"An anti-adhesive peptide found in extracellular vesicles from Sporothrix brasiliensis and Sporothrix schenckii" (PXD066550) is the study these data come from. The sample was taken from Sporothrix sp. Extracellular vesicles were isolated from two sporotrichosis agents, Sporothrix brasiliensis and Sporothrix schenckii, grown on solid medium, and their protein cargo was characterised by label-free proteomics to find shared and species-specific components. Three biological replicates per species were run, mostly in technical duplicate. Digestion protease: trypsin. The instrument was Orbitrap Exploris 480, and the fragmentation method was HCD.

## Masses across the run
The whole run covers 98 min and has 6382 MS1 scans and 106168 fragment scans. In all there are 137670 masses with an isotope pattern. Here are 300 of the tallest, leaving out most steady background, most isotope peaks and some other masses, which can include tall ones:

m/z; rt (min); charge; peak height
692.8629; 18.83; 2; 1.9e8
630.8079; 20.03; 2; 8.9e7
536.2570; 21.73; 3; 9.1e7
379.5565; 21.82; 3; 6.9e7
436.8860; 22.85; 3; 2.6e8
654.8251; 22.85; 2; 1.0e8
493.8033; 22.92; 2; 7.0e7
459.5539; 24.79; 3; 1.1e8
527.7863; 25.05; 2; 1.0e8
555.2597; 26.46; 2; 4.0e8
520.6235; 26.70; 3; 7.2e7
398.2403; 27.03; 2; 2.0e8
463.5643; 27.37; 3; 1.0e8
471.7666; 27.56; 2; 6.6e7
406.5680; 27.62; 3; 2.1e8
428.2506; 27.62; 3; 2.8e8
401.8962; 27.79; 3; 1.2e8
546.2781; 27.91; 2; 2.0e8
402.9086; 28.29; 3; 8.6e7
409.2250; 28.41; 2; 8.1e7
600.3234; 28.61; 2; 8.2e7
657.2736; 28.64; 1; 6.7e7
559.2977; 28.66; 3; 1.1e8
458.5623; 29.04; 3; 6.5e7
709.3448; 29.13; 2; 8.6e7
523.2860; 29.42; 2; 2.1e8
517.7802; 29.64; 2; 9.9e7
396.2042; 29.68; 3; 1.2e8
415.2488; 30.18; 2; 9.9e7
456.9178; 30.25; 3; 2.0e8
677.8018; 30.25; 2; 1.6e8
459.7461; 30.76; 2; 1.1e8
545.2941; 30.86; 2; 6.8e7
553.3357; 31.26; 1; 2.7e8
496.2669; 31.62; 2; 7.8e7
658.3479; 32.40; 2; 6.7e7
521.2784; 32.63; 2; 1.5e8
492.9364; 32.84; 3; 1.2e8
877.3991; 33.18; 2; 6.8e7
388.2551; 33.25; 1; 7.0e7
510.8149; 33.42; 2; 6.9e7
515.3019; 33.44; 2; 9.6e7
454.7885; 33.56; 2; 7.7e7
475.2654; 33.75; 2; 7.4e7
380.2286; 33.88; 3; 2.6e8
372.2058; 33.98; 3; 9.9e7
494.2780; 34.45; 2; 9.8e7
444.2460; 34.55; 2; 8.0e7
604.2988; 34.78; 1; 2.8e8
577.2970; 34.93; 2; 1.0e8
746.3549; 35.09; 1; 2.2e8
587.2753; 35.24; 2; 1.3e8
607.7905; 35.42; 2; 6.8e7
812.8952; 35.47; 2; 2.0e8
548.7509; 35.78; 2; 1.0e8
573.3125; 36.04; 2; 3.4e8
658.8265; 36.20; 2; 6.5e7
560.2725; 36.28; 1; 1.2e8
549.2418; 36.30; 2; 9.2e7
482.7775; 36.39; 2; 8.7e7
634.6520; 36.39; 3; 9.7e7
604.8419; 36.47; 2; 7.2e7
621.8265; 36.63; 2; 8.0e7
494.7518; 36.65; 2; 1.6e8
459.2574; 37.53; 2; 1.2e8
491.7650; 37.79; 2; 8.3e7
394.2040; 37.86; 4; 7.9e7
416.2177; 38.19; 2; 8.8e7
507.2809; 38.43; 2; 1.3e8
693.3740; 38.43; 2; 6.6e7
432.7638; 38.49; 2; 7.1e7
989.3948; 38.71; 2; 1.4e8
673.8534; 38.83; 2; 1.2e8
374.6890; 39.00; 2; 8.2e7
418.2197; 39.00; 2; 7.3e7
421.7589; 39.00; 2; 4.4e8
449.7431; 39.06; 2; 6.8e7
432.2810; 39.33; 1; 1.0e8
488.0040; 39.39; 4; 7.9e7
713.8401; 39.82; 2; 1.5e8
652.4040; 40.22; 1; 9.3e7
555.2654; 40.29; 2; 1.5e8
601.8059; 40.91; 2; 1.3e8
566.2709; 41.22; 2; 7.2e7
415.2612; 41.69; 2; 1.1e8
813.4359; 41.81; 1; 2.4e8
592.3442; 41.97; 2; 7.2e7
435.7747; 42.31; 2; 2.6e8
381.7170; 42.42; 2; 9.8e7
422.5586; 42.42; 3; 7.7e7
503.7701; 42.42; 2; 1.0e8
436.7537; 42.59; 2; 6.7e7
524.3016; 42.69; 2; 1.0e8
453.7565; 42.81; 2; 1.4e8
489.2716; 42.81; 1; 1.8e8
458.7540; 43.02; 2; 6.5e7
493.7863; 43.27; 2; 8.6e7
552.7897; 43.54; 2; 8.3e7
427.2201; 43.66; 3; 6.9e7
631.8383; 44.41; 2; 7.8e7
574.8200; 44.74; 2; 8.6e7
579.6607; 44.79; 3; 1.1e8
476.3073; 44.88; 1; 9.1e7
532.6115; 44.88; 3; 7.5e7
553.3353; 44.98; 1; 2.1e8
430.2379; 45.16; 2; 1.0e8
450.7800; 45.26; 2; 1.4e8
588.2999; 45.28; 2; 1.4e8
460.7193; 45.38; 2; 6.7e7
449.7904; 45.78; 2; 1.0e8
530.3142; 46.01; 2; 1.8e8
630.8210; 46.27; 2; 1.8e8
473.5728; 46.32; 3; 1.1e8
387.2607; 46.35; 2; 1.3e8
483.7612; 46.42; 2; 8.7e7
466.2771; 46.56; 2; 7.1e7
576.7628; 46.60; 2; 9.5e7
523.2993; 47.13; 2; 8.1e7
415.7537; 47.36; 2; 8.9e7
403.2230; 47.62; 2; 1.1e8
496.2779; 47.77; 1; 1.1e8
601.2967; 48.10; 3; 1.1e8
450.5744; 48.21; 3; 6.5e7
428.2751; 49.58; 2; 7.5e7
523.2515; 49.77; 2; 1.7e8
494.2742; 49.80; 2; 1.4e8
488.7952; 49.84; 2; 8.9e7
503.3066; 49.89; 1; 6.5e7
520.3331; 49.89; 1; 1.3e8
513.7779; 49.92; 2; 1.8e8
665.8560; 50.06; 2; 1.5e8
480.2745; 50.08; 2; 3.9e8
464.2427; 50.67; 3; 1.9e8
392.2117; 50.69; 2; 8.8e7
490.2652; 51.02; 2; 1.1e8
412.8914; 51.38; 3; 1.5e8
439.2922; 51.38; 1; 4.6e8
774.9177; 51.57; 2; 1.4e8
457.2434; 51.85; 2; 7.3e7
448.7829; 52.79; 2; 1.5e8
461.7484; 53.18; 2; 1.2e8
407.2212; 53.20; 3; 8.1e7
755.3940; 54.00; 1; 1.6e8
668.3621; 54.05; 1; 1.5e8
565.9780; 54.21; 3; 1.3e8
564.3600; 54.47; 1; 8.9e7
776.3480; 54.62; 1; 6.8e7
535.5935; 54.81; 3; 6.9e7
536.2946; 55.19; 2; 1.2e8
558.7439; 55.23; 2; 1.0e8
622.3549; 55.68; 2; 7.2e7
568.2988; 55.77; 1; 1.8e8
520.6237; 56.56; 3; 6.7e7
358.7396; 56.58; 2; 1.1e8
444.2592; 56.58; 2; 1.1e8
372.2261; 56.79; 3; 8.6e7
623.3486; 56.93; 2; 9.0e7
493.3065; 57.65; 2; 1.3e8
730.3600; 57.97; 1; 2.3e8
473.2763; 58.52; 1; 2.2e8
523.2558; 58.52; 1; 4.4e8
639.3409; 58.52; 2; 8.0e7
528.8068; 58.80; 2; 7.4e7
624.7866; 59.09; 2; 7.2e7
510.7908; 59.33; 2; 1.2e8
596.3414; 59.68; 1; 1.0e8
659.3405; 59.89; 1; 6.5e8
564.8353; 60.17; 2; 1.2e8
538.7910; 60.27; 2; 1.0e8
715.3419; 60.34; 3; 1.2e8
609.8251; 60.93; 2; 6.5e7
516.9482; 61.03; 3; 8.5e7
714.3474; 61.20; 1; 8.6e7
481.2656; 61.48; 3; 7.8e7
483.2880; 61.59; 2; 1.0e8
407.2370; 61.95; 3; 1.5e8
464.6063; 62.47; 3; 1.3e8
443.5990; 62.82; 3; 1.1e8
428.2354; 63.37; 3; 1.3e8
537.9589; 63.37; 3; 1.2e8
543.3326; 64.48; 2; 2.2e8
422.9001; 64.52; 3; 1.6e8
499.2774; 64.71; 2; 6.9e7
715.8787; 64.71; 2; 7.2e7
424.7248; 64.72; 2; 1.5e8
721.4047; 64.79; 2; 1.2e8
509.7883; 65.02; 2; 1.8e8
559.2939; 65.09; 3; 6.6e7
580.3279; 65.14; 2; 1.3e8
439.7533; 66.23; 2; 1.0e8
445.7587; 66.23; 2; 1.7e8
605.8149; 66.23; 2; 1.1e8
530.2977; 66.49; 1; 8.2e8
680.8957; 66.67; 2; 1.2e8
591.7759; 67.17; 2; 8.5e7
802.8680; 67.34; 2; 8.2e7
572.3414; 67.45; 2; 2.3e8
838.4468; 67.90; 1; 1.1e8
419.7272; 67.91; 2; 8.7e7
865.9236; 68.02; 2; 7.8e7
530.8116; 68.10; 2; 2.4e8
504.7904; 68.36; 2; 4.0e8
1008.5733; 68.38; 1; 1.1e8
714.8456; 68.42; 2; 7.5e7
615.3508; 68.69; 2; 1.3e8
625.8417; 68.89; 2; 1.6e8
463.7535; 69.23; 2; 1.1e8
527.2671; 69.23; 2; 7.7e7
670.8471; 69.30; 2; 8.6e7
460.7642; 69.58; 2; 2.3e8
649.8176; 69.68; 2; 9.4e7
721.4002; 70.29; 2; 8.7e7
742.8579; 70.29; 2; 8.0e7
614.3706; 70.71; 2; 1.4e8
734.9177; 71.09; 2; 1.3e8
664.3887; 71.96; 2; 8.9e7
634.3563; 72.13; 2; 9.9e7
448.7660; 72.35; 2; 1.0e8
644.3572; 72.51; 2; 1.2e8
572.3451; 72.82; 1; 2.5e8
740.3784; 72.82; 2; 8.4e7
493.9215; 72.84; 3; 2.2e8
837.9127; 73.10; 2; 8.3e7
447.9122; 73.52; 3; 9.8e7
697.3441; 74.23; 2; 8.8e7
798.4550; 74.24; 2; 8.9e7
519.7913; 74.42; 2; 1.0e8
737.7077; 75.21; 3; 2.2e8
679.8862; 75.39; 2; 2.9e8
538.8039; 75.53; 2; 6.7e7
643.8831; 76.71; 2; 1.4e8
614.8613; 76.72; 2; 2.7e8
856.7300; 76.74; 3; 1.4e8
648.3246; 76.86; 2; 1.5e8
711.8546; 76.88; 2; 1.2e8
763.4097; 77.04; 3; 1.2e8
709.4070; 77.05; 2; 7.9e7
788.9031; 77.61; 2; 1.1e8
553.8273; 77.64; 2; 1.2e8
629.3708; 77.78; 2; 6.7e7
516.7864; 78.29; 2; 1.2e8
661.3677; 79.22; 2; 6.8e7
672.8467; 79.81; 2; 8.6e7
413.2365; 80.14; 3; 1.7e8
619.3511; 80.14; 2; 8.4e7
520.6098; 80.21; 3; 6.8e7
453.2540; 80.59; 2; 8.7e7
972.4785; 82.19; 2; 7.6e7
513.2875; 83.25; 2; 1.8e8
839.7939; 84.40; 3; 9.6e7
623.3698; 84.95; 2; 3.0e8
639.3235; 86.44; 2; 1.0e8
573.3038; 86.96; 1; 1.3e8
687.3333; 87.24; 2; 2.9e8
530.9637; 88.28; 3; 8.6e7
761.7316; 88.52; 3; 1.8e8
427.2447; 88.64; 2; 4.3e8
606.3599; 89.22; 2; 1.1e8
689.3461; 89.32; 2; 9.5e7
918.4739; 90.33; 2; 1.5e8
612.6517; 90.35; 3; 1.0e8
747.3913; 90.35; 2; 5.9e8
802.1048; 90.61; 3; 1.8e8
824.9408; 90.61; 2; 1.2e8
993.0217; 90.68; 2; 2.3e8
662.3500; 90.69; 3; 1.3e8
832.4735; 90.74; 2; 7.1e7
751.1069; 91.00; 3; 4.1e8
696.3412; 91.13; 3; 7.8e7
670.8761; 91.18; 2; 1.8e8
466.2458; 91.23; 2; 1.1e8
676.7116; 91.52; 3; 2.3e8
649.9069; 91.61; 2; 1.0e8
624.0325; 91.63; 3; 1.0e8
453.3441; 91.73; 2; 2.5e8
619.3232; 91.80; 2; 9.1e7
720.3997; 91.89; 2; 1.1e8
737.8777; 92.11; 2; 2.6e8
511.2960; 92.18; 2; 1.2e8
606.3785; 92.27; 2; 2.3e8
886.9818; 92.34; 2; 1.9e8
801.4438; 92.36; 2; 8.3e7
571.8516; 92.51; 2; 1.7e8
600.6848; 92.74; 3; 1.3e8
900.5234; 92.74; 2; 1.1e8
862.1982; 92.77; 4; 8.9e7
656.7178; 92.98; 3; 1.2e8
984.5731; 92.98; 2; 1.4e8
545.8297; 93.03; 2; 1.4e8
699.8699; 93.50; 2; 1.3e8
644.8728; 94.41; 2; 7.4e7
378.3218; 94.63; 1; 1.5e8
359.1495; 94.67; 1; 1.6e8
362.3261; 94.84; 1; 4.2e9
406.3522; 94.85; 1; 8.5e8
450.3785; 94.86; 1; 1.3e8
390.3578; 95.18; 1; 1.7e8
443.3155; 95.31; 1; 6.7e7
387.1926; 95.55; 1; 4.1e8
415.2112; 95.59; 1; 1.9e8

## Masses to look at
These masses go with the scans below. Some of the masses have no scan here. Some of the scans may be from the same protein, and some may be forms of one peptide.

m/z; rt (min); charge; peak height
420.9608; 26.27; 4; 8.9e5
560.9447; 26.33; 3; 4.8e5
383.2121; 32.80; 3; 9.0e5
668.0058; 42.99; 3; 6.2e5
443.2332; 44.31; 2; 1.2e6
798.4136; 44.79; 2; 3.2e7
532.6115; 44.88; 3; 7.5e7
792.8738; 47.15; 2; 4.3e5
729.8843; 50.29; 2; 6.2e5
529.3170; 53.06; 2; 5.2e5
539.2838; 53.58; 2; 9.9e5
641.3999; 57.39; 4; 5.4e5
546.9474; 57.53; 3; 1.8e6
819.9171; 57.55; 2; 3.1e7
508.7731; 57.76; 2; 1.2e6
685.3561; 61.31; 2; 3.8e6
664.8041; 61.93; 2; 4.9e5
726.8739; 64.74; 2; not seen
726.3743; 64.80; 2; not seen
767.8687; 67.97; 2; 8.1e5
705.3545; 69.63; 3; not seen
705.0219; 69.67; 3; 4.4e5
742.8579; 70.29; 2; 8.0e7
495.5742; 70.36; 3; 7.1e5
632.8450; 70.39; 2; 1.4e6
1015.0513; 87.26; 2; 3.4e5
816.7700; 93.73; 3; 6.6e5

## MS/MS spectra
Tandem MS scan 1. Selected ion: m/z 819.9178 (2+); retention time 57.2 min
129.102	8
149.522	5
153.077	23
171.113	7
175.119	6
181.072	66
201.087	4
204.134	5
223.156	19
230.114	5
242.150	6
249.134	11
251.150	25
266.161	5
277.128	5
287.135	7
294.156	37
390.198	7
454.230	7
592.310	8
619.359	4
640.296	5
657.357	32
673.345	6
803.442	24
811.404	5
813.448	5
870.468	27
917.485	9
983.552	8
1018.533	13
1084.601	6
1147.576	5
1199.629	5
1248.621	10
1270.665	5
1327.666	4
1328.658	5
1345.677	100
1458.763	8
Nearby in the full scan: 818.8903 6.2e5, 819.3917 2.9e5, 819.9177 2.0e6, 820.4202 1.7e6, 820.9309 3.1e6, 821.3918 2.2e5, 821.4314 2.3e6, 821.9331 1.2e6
Call: (+43.01)-HLPTETNPSPALYR (confidence 85%)
From: 60S ribosomal protein L20 (RPL20B, A0ABP0ALJ4, Sporothrix eucalyptigena)
Peaks accounted for:
ion	m/z
a1	153.077
y1	175.119
b1	181.072
a2	266.161
b2	294.156
y5	619.359
int(PTETNP)	640.296
y12^2	673.345
y7	803.442
precursor-NH3^2	811.404
y8	917.485
y9	1018.533
y10	1147.576
y11	1248.621
y12-H2O	1327.666
y12-NH3	1328.658
y12	1345.677
y13	1458.763

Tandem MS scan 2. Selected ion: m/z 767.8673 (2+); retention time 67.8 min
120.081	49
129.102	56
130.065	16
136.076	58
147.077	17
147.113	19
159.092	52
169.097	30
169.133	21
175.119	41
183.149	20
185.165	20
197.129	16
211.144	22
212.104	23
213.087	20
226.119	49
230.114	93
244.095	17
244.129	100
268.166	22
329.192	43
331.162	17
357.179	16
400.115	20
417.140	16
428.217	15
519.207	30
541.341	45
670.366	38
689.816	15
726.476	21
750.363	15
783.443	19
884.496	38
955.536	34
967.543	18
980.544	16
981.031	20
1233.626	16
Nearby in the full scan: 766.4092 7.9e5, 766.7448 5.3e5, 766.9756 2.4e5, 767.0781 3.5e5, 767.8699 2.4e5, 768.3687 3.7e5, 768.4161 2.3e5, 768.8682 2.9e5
Call: WDDYATINNLPGR (confidence 99%)
From: chitin synthase (SEUCBS140593_001144, A0ABP0AVP1, Sporothrix eucalyptigena)
Peaks accounted for:
ion	m/z
imm. Y	136.076
imm. W	159.092
y1	175.119
int(LPG)	268.166
y3	329.192
b3	417.140
y6	670.366
y7	783.443
y8	884.496
y9	955.536
y11	1233.626

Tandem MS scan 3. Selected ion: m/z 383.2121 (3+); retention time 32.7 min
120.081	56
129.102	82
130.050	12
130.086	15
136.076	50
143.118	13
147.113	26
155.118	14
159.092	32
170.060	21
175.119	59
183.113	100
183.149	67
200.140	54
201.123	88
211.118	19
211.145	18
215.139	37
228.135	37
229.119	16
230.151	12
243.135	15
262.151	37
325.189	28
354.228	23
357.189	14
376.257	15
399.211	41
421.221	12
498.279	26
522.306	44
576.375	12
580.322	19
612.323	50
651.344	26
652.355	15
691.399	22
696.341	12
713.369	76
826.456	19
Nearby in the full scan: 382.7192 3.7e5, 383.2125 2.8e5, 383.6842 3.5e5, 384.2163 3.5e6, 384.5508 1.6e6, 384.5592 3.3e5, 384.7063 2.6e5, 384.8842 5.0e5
Call: EVDLDTVTKK (confidence 90%)
From: chitin synthase (SEUCBS140593_001144, A0ABP0AVP1, Sporothrix eucalyptigena)
Peaks accounted for:
ion	m/z
y1-H2O	129.102
y1-NH3	130.086
y1	147.113
a2	201.123
b2	229.119
y3	376.257
y5	576.375
y6	691.399

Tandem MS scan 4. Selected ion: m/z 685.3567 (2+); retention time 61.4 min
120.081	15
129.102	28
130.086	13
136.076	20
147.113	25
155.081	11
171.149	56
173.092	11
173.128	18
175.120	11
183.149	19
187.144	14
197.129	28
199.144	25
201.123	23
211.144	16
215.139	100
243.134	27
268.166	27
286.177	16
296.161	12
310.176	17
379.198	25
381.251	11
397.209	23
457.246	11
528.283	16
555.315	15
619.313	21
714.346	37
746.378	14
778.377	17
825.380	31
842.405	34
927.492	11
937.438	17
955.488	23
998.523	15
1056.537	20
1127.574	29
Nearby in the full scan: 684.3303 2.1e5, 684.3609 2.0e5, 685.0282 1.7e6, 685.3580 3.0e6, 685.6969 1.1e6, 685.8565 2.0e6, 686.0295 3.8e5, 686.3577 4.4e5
Call: EIATIQGESFFK (confidence 99%)
From: Flavodoxin-like fold protein (PST2, A0ABP0AR27, Sporothrix eucalyptigena)
Peaks accounted for:
ion	m/z
imm. F	120.081
y1-H2O	129.102
y1-NH3	130.086
y1	147.113
int(AT-H2O)	155.081
int(AT)	173.092
a2	215.139
b2	243.134
a3	286.177
b3-H2O	296.161
b4-H2O	397.209
y4	528.283
y6	714.346
y7-NH3	825.380
y7	842.405
y8	955.488
y9	1056.537
y10	1127.574

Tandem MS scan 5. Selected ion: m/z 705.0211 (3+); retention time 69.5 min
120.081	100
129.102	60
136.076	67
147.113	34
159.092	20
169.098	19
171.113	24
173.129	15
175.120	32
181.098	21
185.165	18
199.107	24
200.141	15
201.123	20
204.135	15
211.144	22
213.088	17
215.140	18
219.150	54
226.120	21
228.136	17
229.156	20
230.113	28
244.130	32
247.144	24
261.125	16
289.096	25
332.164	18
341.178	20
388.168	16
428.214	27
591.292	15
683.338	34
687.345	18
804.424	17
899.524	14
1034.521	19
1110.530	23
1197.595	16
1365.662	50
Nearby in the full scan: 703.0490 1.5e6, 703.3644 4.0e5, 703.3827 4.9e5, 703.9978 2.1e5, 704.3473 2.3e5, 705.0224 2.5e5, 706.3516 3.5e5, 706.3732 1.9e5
Call: FVIC(+57.02)QVPAYTEGEDSLRK at M+1 (confidence 90%)
From: chitin synthase (SEUCBS140593_001144, A0ABP0AVP1, Sporothrix eucalyptigena)
Peaks accounted for:
ion	m/z
imm. F	120.081
y1-H2O	129.102
imm. Y	136.076
y1	147.113
int(PA)	169.098
int(SL-CO)	173.129
y3-NH3^2	200.141
int(SL)	201.123
a2	219.150
int(QV)	228.136
b2	247.144
int(C(+57.02)Q)	289.096
int(PAY)	332.164
int(C(+57.02)QV)	388.168
y12^2	683.338
y7	804.424
y9	1034.521
y10	1197.595
b12	1365.662

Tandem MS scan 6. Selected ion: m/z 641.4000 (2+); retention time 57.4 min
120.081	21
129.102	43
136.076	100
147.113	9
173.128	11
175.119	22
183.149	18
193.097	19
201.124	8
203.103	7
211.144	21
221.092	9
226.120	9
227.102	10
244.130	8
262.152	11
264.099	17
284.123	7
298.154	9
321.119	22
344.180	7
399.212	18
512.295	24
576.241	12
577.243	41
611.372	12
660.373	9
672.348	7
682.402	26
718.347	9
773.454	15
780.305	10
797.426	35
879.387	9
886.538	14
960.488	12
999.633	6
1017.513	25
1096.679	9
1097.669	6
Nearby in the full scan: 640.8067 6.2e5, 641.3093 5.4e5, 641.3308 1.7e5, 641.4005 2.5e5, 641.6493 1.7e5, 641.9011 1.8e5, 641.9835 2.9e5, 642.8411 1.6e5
Call: GKPLIISDAVIR (confidence 90%)
From: a variant or close relative of chitin synthase (SEUCBS140593_001144, A0ABP0AVP1, Sporothrix eucalyptigena)
Peaks accounted for:
ion	m/z
y1	175.119
y6	660.373
y7	773.454
y8	886.538
y9	999.633
y10	1096.679

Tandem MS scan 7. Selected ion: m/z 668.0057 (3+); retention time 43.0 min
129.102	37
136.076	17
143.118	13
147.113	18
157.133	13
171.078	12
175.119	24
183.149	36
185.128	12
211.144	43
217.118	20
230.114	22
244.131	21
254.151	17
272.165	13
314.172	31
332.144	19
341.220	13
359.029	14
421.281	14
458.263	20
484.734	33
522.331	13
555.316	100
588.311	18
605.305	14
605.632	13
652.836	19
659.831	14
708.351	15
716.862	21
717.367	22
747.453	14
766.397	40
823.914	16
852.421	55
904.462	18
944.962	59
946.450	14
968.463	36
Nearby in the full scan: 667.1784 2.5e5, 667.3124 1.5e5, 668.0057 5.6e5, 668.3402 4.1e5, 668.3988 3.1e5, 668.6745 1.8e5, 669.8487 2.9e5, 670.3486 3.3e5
Call: IGQGDVQEGTDRPLYPTR (confidence 90%)
From: Peptidyl-prolyl isomerase cwc27 (CWC27, A0ABP0CSY2, Sporothrix eucalyptigena)
Peaks accounted for:
ion	m/z
imm. Y	136.076
a2	143.118
y1	175.119
y10^2	588.311
y11^2	652.836
y12-NH3^2	708.351
y12^2	716.862
y12^2 iso1	717.367
y13^2	766.397
y14^2	823.914
y15^2	852.421
y17^2	944.962

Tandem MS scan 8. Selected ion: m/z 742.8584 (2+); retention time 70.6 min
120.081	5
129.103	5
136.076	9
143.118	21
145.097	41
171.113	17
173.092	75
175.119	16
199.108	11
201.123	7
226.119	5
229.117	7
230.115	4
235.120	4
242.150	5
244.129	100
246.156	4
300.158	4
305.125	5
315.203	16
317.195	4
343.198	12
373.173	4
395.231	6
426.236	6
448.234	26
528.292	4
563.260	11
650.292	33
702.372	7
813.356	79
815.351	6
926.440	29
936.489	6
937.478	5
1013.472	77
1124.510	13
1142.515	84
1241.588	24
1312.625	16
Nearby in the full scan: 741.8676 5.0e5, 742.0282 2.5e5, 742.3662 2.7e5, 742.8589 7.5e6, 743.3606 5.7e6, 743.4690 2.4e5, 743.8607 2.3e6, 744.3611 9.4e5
Call: TAAVEALYSDM(+15.99)AAR (confidence 95%)
From: 60S ribosomal protein L20 (RPL20B, A0ABP0ALJ4, Sporothrix eucalyptigena)
Peaks accounted for:
ion	m/z
imm. Y	136.076
int(AV-CO)	143.118
a2	145.097
int(AV)	171.113
b2	173.092
y1	175.119
int(VE-CO)	201.123
b3-H2O	226.119
int(VE)	229.117
int(AAV)	242.150
b3	244.129
y2	246.156
int(AVE)	300.158
a4	315.203
y3	317.195
b4	343.198
y9	1013.472
y10-H2O	1124.510
y10	1142.515
y11	1241.588
y12	1312.625

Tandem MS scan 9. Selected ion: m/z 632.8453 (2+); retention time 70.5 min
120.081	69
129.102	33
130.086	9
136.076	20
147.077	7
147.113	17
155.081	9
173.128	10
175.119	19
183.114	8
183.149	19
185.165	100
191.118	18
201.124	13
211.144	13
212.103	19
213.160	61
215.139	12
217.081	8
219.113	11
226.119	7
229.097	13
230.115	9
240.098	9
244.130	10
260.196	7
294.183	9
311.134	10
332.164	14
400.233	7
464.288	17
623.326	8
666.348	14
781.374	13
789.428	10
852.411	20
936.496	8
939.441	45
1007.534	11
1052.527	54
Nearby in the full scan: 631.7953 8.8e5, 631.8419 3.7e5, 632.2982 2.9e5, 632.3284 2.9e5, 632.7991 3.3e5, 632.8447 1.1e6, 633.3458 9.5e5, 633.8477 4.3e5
Call: IVLSADSDGFLK (confidence 99%)
From: chitin synthase (SEUCBS140593_001144, A0ABP0AVP1, Sporothrix eucalyptigena)
Peaks accounted for:
ion	m/z
imm. F	120.081
y1-H2O	129.102
y1-NH3	130.086
y1	147.113
int(LS-CO)	173.128
int(LS-H2O)	183.114
a2	185.165
int(LS)	201.124
b2	213.160
y2	260.196
y4	464.288
y6	666.348
y7	781.374
y8	852.411
y9	939.441
y10	1052.527

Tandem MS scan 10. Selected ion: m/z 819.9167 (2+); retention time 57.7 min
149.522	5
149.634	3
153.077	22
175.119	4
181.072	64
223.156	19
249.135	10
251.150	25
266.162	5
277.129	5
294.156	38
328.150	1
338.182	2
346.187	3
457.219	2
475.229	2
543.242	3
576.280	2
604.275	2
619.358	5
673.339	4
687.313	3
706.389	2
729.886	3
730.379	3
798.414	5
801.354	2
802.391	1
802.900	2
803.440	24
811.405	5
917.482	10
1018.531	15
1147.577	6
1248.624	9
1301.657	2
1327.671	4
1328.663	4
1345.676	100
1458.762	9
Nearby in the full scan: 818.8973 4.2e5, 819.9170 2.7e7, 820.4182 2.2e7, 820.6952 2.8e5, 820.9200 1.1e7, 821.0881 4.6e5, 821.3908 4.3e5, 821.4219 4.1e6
The same precursor as scan 1. The peaks in common include scan 1's y7, y8, y9, y10, y11, y12, y12^2 and y13.
Call: (+43.01)-HLPTETNPSPALYR (confidence 85%)
From: 60S ribosomal protein L20 (RPL20B, A0ABP0ALJ4, Sporothrix eucalyptigena)
Peaks accounted for:
ion	m/z
a1	153.077
y1	175.119
b1	181.072
a2	266.162
b2	294.156
int(PTE)	328.150
y2	338.182
int(PTETN)	543.242
y5	619.358
y12^2	673.339
y6	706.389
y13^2	729.886
y7	803.440
precursor-NH3^2	811.405
y8	917.482
y9	1018.531
y10	1147.577
y11	1248.624
b12	1301.657
y12-H2O	1327.671
y12	1345.676
y13	1458.762

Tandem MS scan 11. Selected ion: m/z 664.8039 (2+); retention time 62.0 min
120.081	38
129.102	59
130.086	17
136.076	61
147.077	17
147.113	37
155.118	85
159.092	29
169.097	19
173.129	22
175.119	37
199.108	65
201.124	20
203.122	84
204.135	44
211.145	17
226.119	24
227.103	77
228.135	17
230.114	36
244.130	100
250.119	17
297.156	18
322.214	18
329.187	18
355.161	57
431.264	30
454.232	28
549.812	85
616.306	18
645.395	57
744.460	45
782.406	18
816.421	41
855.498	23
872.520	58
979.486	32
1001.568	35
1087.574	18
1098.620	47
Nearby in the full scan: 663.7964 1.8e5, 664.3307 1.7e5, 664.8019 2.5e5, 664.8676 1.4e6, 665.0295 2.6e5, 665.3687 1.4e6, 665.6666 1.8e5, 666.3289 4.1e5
Call: MSMYSLASEGPR (confidence 90%)
From: chitin synthase (SEUCBS140593_001144, A0ABP0AVP1, Sporothrix eucalyptigena)
Peaks accounted for:
ion	m/z
imm. Y	136.076
y1	175.119
y6	616.306
y8	816.421
y9	979.486

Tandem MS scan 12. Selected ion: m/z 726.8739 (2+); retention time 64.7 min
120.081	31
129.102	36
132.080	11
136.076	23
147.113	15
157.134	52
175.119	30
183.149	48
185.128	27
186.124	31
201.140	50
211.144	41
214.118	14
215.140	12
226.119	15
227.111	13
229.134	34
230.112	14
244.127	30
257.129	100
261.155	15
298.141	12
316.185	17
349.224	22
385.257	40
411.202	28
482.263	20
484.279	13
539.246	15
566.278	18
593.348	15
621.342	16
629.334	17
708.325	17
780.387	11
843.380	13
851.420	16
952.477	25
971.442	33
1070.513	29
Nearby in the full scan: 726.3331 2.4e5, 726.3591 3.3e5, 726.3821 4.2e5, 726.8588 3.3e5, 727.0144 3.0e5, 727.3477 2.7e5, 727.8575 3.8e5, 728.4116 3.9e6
Call: ALDSLTALQYDNK at M+1 (confidence 99%)
From: chitin synthase (SEUCBS140593_001144, A0ABP0AVP1, Sporothrix eucalyptigena)
Peaks accounted for:
ion	m/z
y1-H2O	129.102
imm. Y	136.076
y1	147.113
a2	157.134
b2	185.128
y2-NH3	244.127
y2	261.155
b5-H2O	482.263
y4	539.246
y6	780.387
y7	851.420
y8	952.477

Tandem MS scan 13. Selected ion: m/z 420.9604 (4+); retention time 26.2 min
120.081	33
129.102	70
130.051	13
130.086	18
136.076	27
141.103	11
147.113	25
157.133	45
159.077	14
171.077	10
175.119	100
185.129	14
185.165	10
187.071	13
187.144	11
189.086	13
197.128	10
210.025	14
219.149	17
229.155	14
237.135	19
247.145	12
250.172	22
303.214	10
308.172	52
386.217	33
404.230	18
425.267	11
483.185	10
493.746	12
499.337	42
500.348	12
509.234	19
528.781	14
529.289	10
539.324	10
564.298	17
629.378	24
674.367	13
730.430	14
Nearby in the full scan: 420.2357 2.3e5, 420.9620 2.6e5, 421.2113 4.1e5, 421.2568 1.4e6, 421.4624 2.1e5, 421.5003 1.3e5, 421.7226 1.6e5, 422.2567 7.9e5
Call: SEEHLVGEDGEPVKR (confidence 90%)
From: a variant or close relative of Diphosphomevalonate decarboxylase (MVD1, A0ABP0CMH0, Sporothrix eucalyptigena)
Peaks accounted for:
ion	m/z
y1	175.119
a2	189.086
y4^2	250.172
y2	303.214
b4	483.185
y9^2	493.746
y4	499.337
int(EEHL)	509.234

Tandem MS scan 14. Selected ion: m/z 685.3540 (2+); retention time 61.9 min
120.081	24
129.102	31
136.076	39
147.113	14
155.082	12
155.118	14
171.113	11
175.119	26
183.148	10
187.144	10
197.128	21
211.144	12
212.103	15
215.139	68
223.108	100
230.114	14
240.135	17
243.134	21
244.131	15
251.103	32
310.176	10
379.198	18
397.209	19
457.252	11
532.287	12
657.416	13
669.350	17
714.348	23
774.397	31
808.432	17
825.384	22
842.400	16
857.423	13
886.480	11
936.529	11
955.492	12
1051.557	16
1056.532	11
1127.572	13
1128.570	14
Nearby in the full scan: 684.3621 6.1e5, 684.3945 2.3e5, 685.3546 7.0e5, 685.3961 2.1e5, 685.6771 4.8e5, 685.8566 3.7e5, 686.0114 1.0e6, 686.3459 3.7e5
The same precursor as scan 4. Recurring here: scan 4's b2, y1, y6, y7, y8, y9 and y10.
Call: EIATIQGESFFK (confidence 99%)
From: Flavodoxin-like fold protein (PST2, A0ABP0AR27, Sporothrix eucalyptigena)
Peaks accounted for:
ion	m/z
imm. F	120.081
y1-H2O	129.102
y1	147.113
a2	215.139
b2	243.134
b4-H2O	397.209
y6	714.348
y7	842.400
y8	955.492
y9	1056.532
y10	1127.572
y10 iso1	1128.570

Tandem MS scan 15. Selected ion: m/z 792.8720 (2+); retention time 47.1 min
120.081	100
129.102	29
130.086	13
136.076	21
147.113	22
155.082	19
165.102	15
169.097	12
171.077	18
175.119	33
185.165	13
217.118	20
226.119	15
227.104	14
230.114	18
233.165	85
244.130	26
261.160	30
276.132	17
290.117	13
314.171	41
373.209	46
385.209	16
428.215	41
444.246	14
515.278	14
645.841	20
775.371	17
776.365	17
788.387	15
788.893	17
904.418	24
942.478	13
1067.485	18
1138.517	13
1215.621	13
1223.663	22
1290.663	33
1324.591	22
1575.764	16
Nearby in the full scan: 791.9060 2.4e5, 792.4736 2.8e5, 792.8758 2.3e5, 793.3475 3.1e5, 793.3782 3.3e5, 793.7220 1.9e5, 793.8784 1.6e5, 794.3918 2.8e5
Call: FIADAYC(+57.02)QTAAPEK (confidence 99%)
From: chitin synthase (SEUCBS140593_001144, A0ABP0AVP1, Sporothrix eucalyptigena)
Peaks accounted for:
ion	m/z
imm. F	120.081
y1-H2O	129.102
y1-NH3	130.086
imm. Y	136.076
y1	147.113
int(AP)	169.097
int(TAA-H2O)	226.119
int(PE)	227.104
int(QT)	230.114
a2	233.165
int(TAA)	244.130
b2	261.160
y3	373.209
y4	444.246
y5	515.278
y8	904.418
y9	1067.485
y10	1138.517
y12	1324.591

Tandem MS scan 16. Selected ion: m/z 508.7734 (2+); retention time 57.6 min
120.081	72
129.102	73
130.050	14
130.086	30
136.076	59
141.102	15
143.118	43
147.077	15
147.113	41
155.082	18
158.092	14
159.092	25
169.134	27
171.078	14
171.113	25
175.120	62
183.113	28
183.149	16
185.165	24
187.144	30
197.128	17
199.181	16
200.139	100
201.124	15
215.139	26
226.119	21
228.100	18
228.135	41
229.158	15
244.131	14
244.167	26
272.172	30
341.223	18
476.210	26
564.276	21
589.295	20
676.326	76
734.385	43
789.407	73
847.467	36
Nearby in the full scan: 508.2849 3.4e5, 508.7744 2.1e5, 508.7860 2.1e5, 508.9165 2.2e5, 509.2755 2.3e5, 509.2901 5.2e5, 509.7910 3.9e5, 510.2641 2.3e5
Call: NLLSLGEDR (confidence 99%)
From: chitin synthase (SEUCBS140593_001144, A0ABP0AVP1, Sporothrix eucalyptigena)
Peaks accounted for:
ion	m/z
y1-NH3	158.092
y1	175.120
a2	200.139
b2	228.135
b3	341.223
y4	476.210
y5	589.295
y6	676.326
y7	789.407

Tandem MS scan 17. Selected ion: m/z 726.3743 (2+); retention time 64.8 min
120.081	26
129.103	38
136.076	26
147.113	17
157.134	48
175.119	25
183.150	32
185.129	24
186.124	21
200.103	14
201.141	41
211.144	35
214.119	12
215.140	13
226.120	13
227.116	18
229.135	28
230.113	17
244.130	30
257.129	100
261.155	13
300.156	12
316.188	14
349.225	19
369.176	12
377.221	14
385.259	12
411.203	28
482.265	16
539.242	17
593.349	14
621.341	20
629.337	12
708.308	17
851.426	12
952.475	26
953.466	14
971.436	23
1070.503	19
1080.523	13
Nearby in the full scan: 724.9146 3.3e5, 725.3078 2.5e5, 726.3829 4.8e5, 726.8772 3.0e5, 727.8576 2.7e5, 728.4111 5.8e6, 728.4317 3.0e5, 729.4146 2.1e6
Call: ALDSLTALQYDNK (confidence 99%)
From: chitin synthase (SEUCBS140593_001144, A0ABP0AVP1, Sporothrix eucalyptigena)
Peaks accounted for:
ion	m/z
y1-H2O	129.103
imm. Y	136.076
y1	147.113
a2	157.134
b2	185.129
y2-NH3	244.130
y2	261.155
b3	300.156
b4-H2O	369.176
b5-H2O	482.265
y4	539.242
y7	851.426
y8	952.475

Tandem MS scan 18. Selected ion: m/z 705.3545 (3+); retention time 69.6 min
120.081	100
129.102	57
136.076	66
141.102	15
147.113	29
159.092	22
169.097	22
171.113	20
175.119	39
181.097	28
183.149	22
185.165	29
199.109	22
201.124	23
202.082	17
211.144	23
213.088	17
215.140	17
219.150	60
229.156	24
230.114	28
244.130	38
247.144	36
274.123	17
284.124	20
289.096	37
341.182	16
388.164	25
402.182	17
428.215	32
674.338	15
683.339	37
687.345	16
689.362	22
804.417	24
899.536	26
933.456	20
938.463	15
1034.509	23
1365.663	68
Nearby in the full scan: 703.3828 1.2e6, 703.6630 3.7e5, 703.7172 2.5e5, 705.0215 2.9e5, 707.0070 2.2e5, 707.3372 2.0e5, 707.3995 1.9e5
Call: FVIC(+57.02)QVPAYTEGEDSLRK at M+2 (confidence 90%)
From: chitin synthase (SEUCBS140593_001144, A0ABP0AVP1, Sporothrix eucalyptigena)
Peaks accounted for:
ion	m/z
imm. F	120.081
y1-H2O	129.102
imm. Y	136.076
int(PA-CO)	141.102
y1	147.113
int(PA)	169.097
int(SL)	201.124
a2	219.150
b2	247.144
int(IC(+57.02))	274.123
int(C(+57.02)Q)	289.096
int(C(+57.02)QV)	388.164
int(IC(+57.02)Q)	402.182
y12-H2O^2	674.338
y12^2	683.339
y7	804.417
y8	933.456
y9	1034.509
b12	1365.663

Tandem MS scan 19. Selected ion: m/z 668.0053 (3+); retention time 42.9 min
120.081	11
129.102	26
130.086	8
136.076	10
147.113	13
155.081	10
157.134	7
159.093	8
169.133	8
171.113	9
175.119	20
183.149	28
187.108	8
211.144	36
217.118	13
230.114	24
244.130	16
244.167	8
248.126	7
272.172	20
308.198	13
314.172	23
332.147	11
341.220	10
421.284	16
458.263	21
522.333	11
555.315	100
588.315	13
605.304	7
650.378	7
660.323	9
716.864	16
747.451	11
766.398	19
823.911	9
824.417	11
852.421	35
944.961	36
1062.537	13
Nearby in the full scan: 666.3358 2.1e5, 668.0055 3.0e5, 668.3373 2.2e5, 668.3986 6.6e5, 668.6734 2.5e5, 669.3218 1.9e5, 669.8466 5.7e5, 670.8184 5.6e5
Same precursor as scan 7 and at about the same time. Shared peaks include that scan's y1, y10^2, y12^2, y13^2, y14^2, y15^2 and y17^2.
Call: IGQGDVQEGTDRPLYPTR (confidence 90%)
From: Peptidyl-prolyl isomerase cwc27 (CWC27, A0ABP0CSY2, Sporothrix eucalyptigena)
Peaks accounted for:
ion	m/z
imm. Y	136.076
b2	171.113
y1	175.119
y10^2	588.315
y12^2	716.864
y13^2	766.398
y14^2	823.911
y14^2 iso1	824.417
y15^2	852.421
y17^2	944.961

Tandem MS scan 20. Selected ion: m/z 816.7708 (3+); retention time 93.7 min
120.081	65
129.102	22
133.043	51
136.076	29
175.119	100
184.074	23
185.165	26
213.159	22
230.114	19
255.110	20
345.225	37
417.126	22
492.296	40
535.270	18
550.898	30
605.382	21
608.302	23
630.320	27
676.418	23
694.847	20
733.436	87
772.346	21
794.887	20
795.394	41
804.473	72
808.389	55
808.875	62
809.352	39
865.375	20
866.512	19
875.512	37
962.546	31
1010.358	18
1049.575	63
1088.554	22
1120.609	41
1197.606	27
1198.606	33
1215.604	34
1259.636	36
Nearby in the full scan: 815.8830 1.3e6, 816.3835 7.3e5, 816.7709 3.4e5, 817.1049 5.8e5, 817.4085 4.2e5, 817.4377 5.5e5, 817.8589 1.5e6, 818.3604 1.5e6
Call: IVTENNFPTAAGLASSAAGFAALVR (confidence 90%)
From: Diphosphomevalonate decarboxylase (MVD1, A0ABP0CMH0, Sporothrix eucalyptigena)
Peaks accounted for:
ion	m/z
imm. F	120.081
y1	175.119
a2	185.165
b2	213.159
int(SAA)	230.114
y6	676.418
y7	733.436
y8	804.473
y9	875.512
y10	962.546
y11	1049.575
y12	1120.609
b12-H2O	1197.606
b12-H2O iso1	1198.606
b12	1215.604

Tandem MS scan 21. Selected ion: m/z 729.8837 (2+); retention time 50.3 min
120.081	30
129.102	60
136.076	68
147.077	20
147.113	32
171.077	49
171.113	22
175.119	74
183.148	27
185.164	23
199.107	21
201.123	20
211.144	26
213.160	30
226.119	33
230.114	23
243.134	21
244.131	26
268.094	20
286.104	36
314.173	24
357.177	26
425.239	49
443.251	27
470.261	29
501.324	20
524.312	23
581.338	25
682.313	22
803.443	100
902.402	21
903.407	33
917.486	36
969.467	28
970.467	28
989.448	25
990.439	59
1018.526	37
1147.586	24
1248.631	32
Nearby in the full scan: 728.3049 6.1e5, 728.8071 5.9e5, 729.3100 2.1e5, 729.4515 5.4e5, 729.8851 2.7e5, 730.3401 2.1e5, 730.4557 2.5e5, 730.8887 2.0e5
Relative to scan 10, the neutral mass is about 180.07 Da lighter. The peaks in common include scan 10's y1, y7, y8, y9, y10 and y11.
Call: LPTETNPSPALYR (confidence 99%)
From: 60S ribosomal protein L20 (RPL20B, A0ABP0ALJ4, Sporothrix eucalyptigena)
Peaks accounted for:
ion	m/z
imm. Y	136.076
y1	175.119
a2	183.148
b2	211.144
y7	803.443
y8	917.486
y9	1018.526
y10	1147.586
y11	1248.631

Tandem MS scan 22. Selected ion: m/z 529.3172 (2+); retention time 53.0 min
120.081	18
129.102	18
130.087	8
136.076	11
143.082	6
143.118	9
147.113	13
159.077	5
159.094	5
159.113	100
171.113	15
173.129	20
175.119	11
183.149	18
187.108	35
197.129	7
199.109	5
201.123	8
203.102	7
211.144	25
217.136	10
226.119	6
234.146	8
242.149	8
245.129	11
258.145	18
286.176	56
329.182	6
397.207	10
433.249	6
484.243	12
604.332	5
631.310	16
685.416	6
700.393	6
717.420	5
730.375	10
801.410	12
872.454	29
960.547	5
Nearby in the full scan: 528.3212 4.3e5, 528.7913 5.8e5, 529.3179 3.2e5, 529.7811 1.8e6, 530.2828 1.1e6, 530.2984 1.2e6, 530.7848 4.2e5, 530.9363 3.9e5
Call: QLVIEGTLGK (confidence 90%)
From: DNA topoisomerase 2-associated protein pat1 (PAT1, A0ABP0CH66, Sporothrix eucalyptigena)
Peaks accounted for:
ion	m/z
y1-H2O	129.102
y1-NH3	130.087
y1	147.113
y2-NH3	187.108
b2	242.149
y6	604.332
y7-NH3	700.393
y7	717.420
Probably mixed in: SVAAVFSYSK (2+), giving y2 234.146, b3 258.145, b4 329.182, y3 397.207, y4 484.243, y5 631.310, y6 730.375, y7 801.410, y8 872.454

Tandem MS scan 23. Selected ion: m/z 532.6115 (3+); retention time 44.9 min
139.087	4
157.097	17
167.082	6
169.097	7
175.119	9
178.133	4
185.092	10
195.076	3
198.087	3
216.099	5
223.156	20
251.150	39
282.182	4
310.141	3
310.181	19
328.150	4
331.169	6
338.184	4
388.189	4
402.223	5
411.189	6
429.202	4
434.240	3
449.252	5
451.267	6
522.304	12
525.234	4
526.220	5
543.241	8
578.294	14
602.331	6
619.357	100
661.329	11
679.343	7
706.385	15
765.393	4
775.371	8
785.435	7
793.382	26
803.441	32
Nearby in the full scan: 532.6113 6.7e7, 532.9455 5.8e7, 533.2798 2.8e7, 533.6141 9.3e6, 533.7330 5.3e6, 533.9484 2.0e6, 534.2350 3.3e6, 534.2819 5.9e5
Against scan 10, the neutral mass is about 43.01 Da lighter. Recurring here: that scan's y1, y2, y5, y6 and y7. Shifted by that mass: scan 10's b2 to 251.150.
Call: HLPTETNPSPALYR (confidence 99%)
From: 60S ribosomal protein L20 (RPL20B, A0ABP0ALJ4, Sporothrix eucalyptigena)
Peaks accounted for:
ion	m/z
int(PS-CO)	157.097
int(PS-H2O)	167.082
int(PA)	169.097
y1	175.119
int(PS)	185.092
int(TN-H2O)	198.087
int(TN)	216.099
a2	223.156
b2	251.150
int(PAL)	282.182
int(PTE-H2O)	310.141
y5^2	310.181
int(PTE)	328.150
b6-H2O^2	331.169
y2	338.184
b7-H2O^2	388.189
y7^2	402.223
y3-NH3	434.240
b4	449.252
y3	451.267
y4	522.304
int(PTETN)	543.241
b5	578.294
y5-NH3	602.331
y5	619.357
b6-H2O	661.329
b6	679.343
y6	706.385
a7	765.393
b7-H2O	775.371
y7-H2O	785.435
b7	793.382
y7	803.441

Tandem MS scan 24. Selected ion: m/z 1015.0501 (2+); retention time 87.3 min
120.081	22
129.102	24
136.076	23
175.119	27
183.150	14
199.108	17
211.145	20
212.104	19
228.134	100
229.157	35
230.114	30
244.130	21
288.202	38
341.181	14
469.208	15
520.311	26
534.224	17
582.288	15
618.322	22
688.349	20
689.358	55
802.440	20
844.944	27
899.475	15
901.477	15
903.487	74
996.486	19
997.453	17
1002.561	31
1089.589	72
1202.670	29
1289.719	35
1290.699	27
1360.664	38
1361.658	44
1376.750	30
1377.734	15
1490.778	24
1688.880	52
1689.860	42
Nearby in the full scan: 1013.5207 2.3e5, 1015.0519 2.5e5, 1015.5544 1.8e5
Call: LNLPTNSSLSVTLAQSDLR (confidence 99%)
From: Diphosphomevalonate decarboxylase (MVD1, A0ABP0CMH0, Sporothrix eucalyptigena)
Peaks accounted for:
ion	m/z
y1	175.119
int(LP-CO)	183.150
int(PT)	199.108
int(LP)	211.145
b2	228.134
y2	288.202
y5	618.322
y6	689.358
y7	802.440
y16^2	844.944
y17^2	901.477
y8	903.487
y9	1002.561
y10	1089.589
y11	1202.670
y13	1376.750
y14	1490.778
y16	1688.880

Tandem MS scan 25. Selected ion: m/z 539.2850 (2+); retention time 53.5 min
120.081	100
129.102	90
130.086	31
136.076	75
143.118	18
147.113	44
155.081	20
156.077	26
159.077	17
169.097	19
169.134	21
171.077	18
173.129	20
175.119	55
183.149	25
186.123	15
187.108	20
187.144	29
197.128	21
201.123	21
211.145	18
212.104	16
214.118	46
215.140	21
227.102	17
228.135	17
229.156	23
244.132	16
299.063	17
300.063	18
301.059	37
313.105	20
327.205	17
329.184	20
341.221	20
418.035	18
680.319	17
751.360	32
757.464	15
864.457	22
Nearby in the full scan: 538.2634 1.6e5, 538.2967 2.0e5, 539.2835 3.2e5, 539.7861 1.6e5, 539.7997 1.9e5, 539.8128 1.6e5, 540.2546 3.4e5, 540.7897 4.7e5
Call: VNLAEEFQK (confidence 99%)
From: Redoxin domain-containing protein (SEUCBS140593_003087, A0ABP0BBZ9, Sporothrix eucalyptigena)
Peaks accounted for:
ion	m/z
imm. F	120.081
y1-H2O	129.102
y1-NH3	130.086
y1	147.113
a2	186.123
b2	214.118
b3	327.205
y5	680.319
y6	751.360
y7	864.457

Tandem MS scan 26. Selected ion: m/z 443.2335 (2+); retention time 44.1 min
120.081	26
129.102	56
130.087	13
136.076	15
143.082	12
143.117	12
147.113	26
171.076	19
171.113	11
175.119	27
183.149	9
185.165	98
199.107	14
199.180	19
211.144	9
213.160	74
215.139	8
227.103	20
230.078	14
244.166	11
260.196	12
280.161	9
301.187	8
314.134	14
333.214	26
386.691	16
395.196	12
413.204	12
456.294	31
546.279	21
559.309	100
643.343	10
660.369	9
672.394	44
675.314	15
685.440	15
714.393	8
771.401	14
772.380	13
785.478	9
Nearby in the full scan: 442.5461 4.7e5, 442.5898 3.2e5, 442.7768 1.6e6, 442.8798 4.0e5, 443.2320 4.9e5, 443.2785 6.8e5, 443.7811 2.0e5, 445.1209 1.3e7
Call: LPEWANR (confidence 90%)
From: chitin synthase (SEUCBS140593_001144, A0ABP0AVP1, Sporothrix eucalyptigena)
Peaks accounted for:
ion	m/z
y1	175.119
a2	183.149
b2	211.144
y6^2	386.691
y4	546.279
y6	772.380

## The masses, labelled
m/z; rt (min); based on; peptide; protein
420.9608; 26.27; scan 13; SEEHLVGEDGEPVKR; a variant or close relative of MVD1
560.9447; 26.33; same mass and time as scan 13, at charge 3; SEEHLVGEDGEPVKR; a variant or close relative of MVD1
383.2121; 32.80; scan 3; EVDLDTVTKK; chitin synthase (A0ABP0AVP1)
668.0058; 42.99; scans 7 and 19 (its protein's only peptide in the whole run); IGQGDVQEGTDRPLYPTR; CWC27 (rests on one peptide)
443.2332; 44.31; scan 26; LPEWANR; chitin synthase (A0ABP0AVP1)
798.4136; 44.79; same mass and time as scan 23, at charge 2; HLPTETNPSPALYR; RPL20B
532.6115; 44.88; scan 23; HLPTETNPSPALYR; RPL20B
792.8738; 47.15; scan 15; FIADAYC(+57.02)QTAAPEK; chitin synthase (A0ABP0AVP1)
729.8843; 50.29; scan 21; LPTETNPSPALYR; RPL20B
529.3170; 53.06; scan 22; QLVIEGTLGK; PAT1
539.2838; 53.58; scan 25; VNLAEEFQK; Redoxin domain-containing protein (A0ABP0BBZ9)
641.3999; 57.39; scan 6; GKPLIISDAVIR; a variant or close relative of chitin synthase (A0ABP0AVP1)
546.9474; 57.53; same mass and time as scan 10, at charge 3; (+43.01)-HLPTETNPSPALYR; RPL20B
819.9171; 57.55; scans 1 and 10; (+43.01)-HLPTETNPSPALYR; RPL20B
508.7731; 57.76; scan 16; NLLSLGEDR; chitin synthase (A0ABP0AVP1)
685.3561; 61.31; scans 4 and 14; EIATIQGESFFK; PST2
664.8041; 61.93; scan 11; MSMYSLASEGPR; chitin synthase (A0ABP0AVP1)
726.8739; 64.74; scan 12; ALDSLTALQYDNK at M+1; chitin synthase (A0ABP0AVP1)
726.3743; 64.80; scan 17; ALDSLTALQYDNK; chitin synthase (A0ABP0AVP1)
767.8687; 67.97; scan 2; WDDYATINNLPGR; chitin synthase (A0ABP0AVP1)
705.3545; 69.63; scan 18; FVIC(+57.02)QVPAYTEGEDSLRK at M+2; chitin synthase (A0ABP0AVP1)
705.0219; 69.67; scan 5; FVIC(+57.02)QVPAYTEGEDSLRK at M+1; chitin synthase (A0ABP0AVP1)
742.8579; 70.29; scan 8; TAAVEALYSDM(+15.99)AAR; RPL20B
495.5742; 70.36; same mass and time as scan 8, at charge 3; TAAVEALYSDM(+15.99)AAR; RPL20B
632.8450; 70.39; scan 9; IVLSADSDGFLK; chitin synthase (A0ABP0AVP1)
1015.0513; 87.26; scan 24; LNLPTNSSLSVTLAQSDLR; MVD1
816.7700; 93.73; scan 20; IVTENNFPTAAGLASSAAGFAALVR; MVD1

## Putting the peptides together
- Scans 1, 8, 10, 21 and 23: 3 peptides of 60S ribosomal protein L20 (RPL20B, A0ABP0ALJ4, Sporothrix eucalyptigena). These scans cover residues 13-26 and 100-113 of its 174 residues.
- Scans 2, 3, 5, 6, 9, 11, 12, 15, 16, 17, 18 and 26: 10 peptides of chitin synthase (SEUCBS140593_001144, A0ABP0AVP1, Sporothrix eucalyptigena) or of its close relatives.
- Scans 13, 20 and 24: 3 peptides of Diphosphomevalonate decarboxylase (MVD1, A0ABP0CMH0, Sporothrix eucalyptigena) or of its close relatives.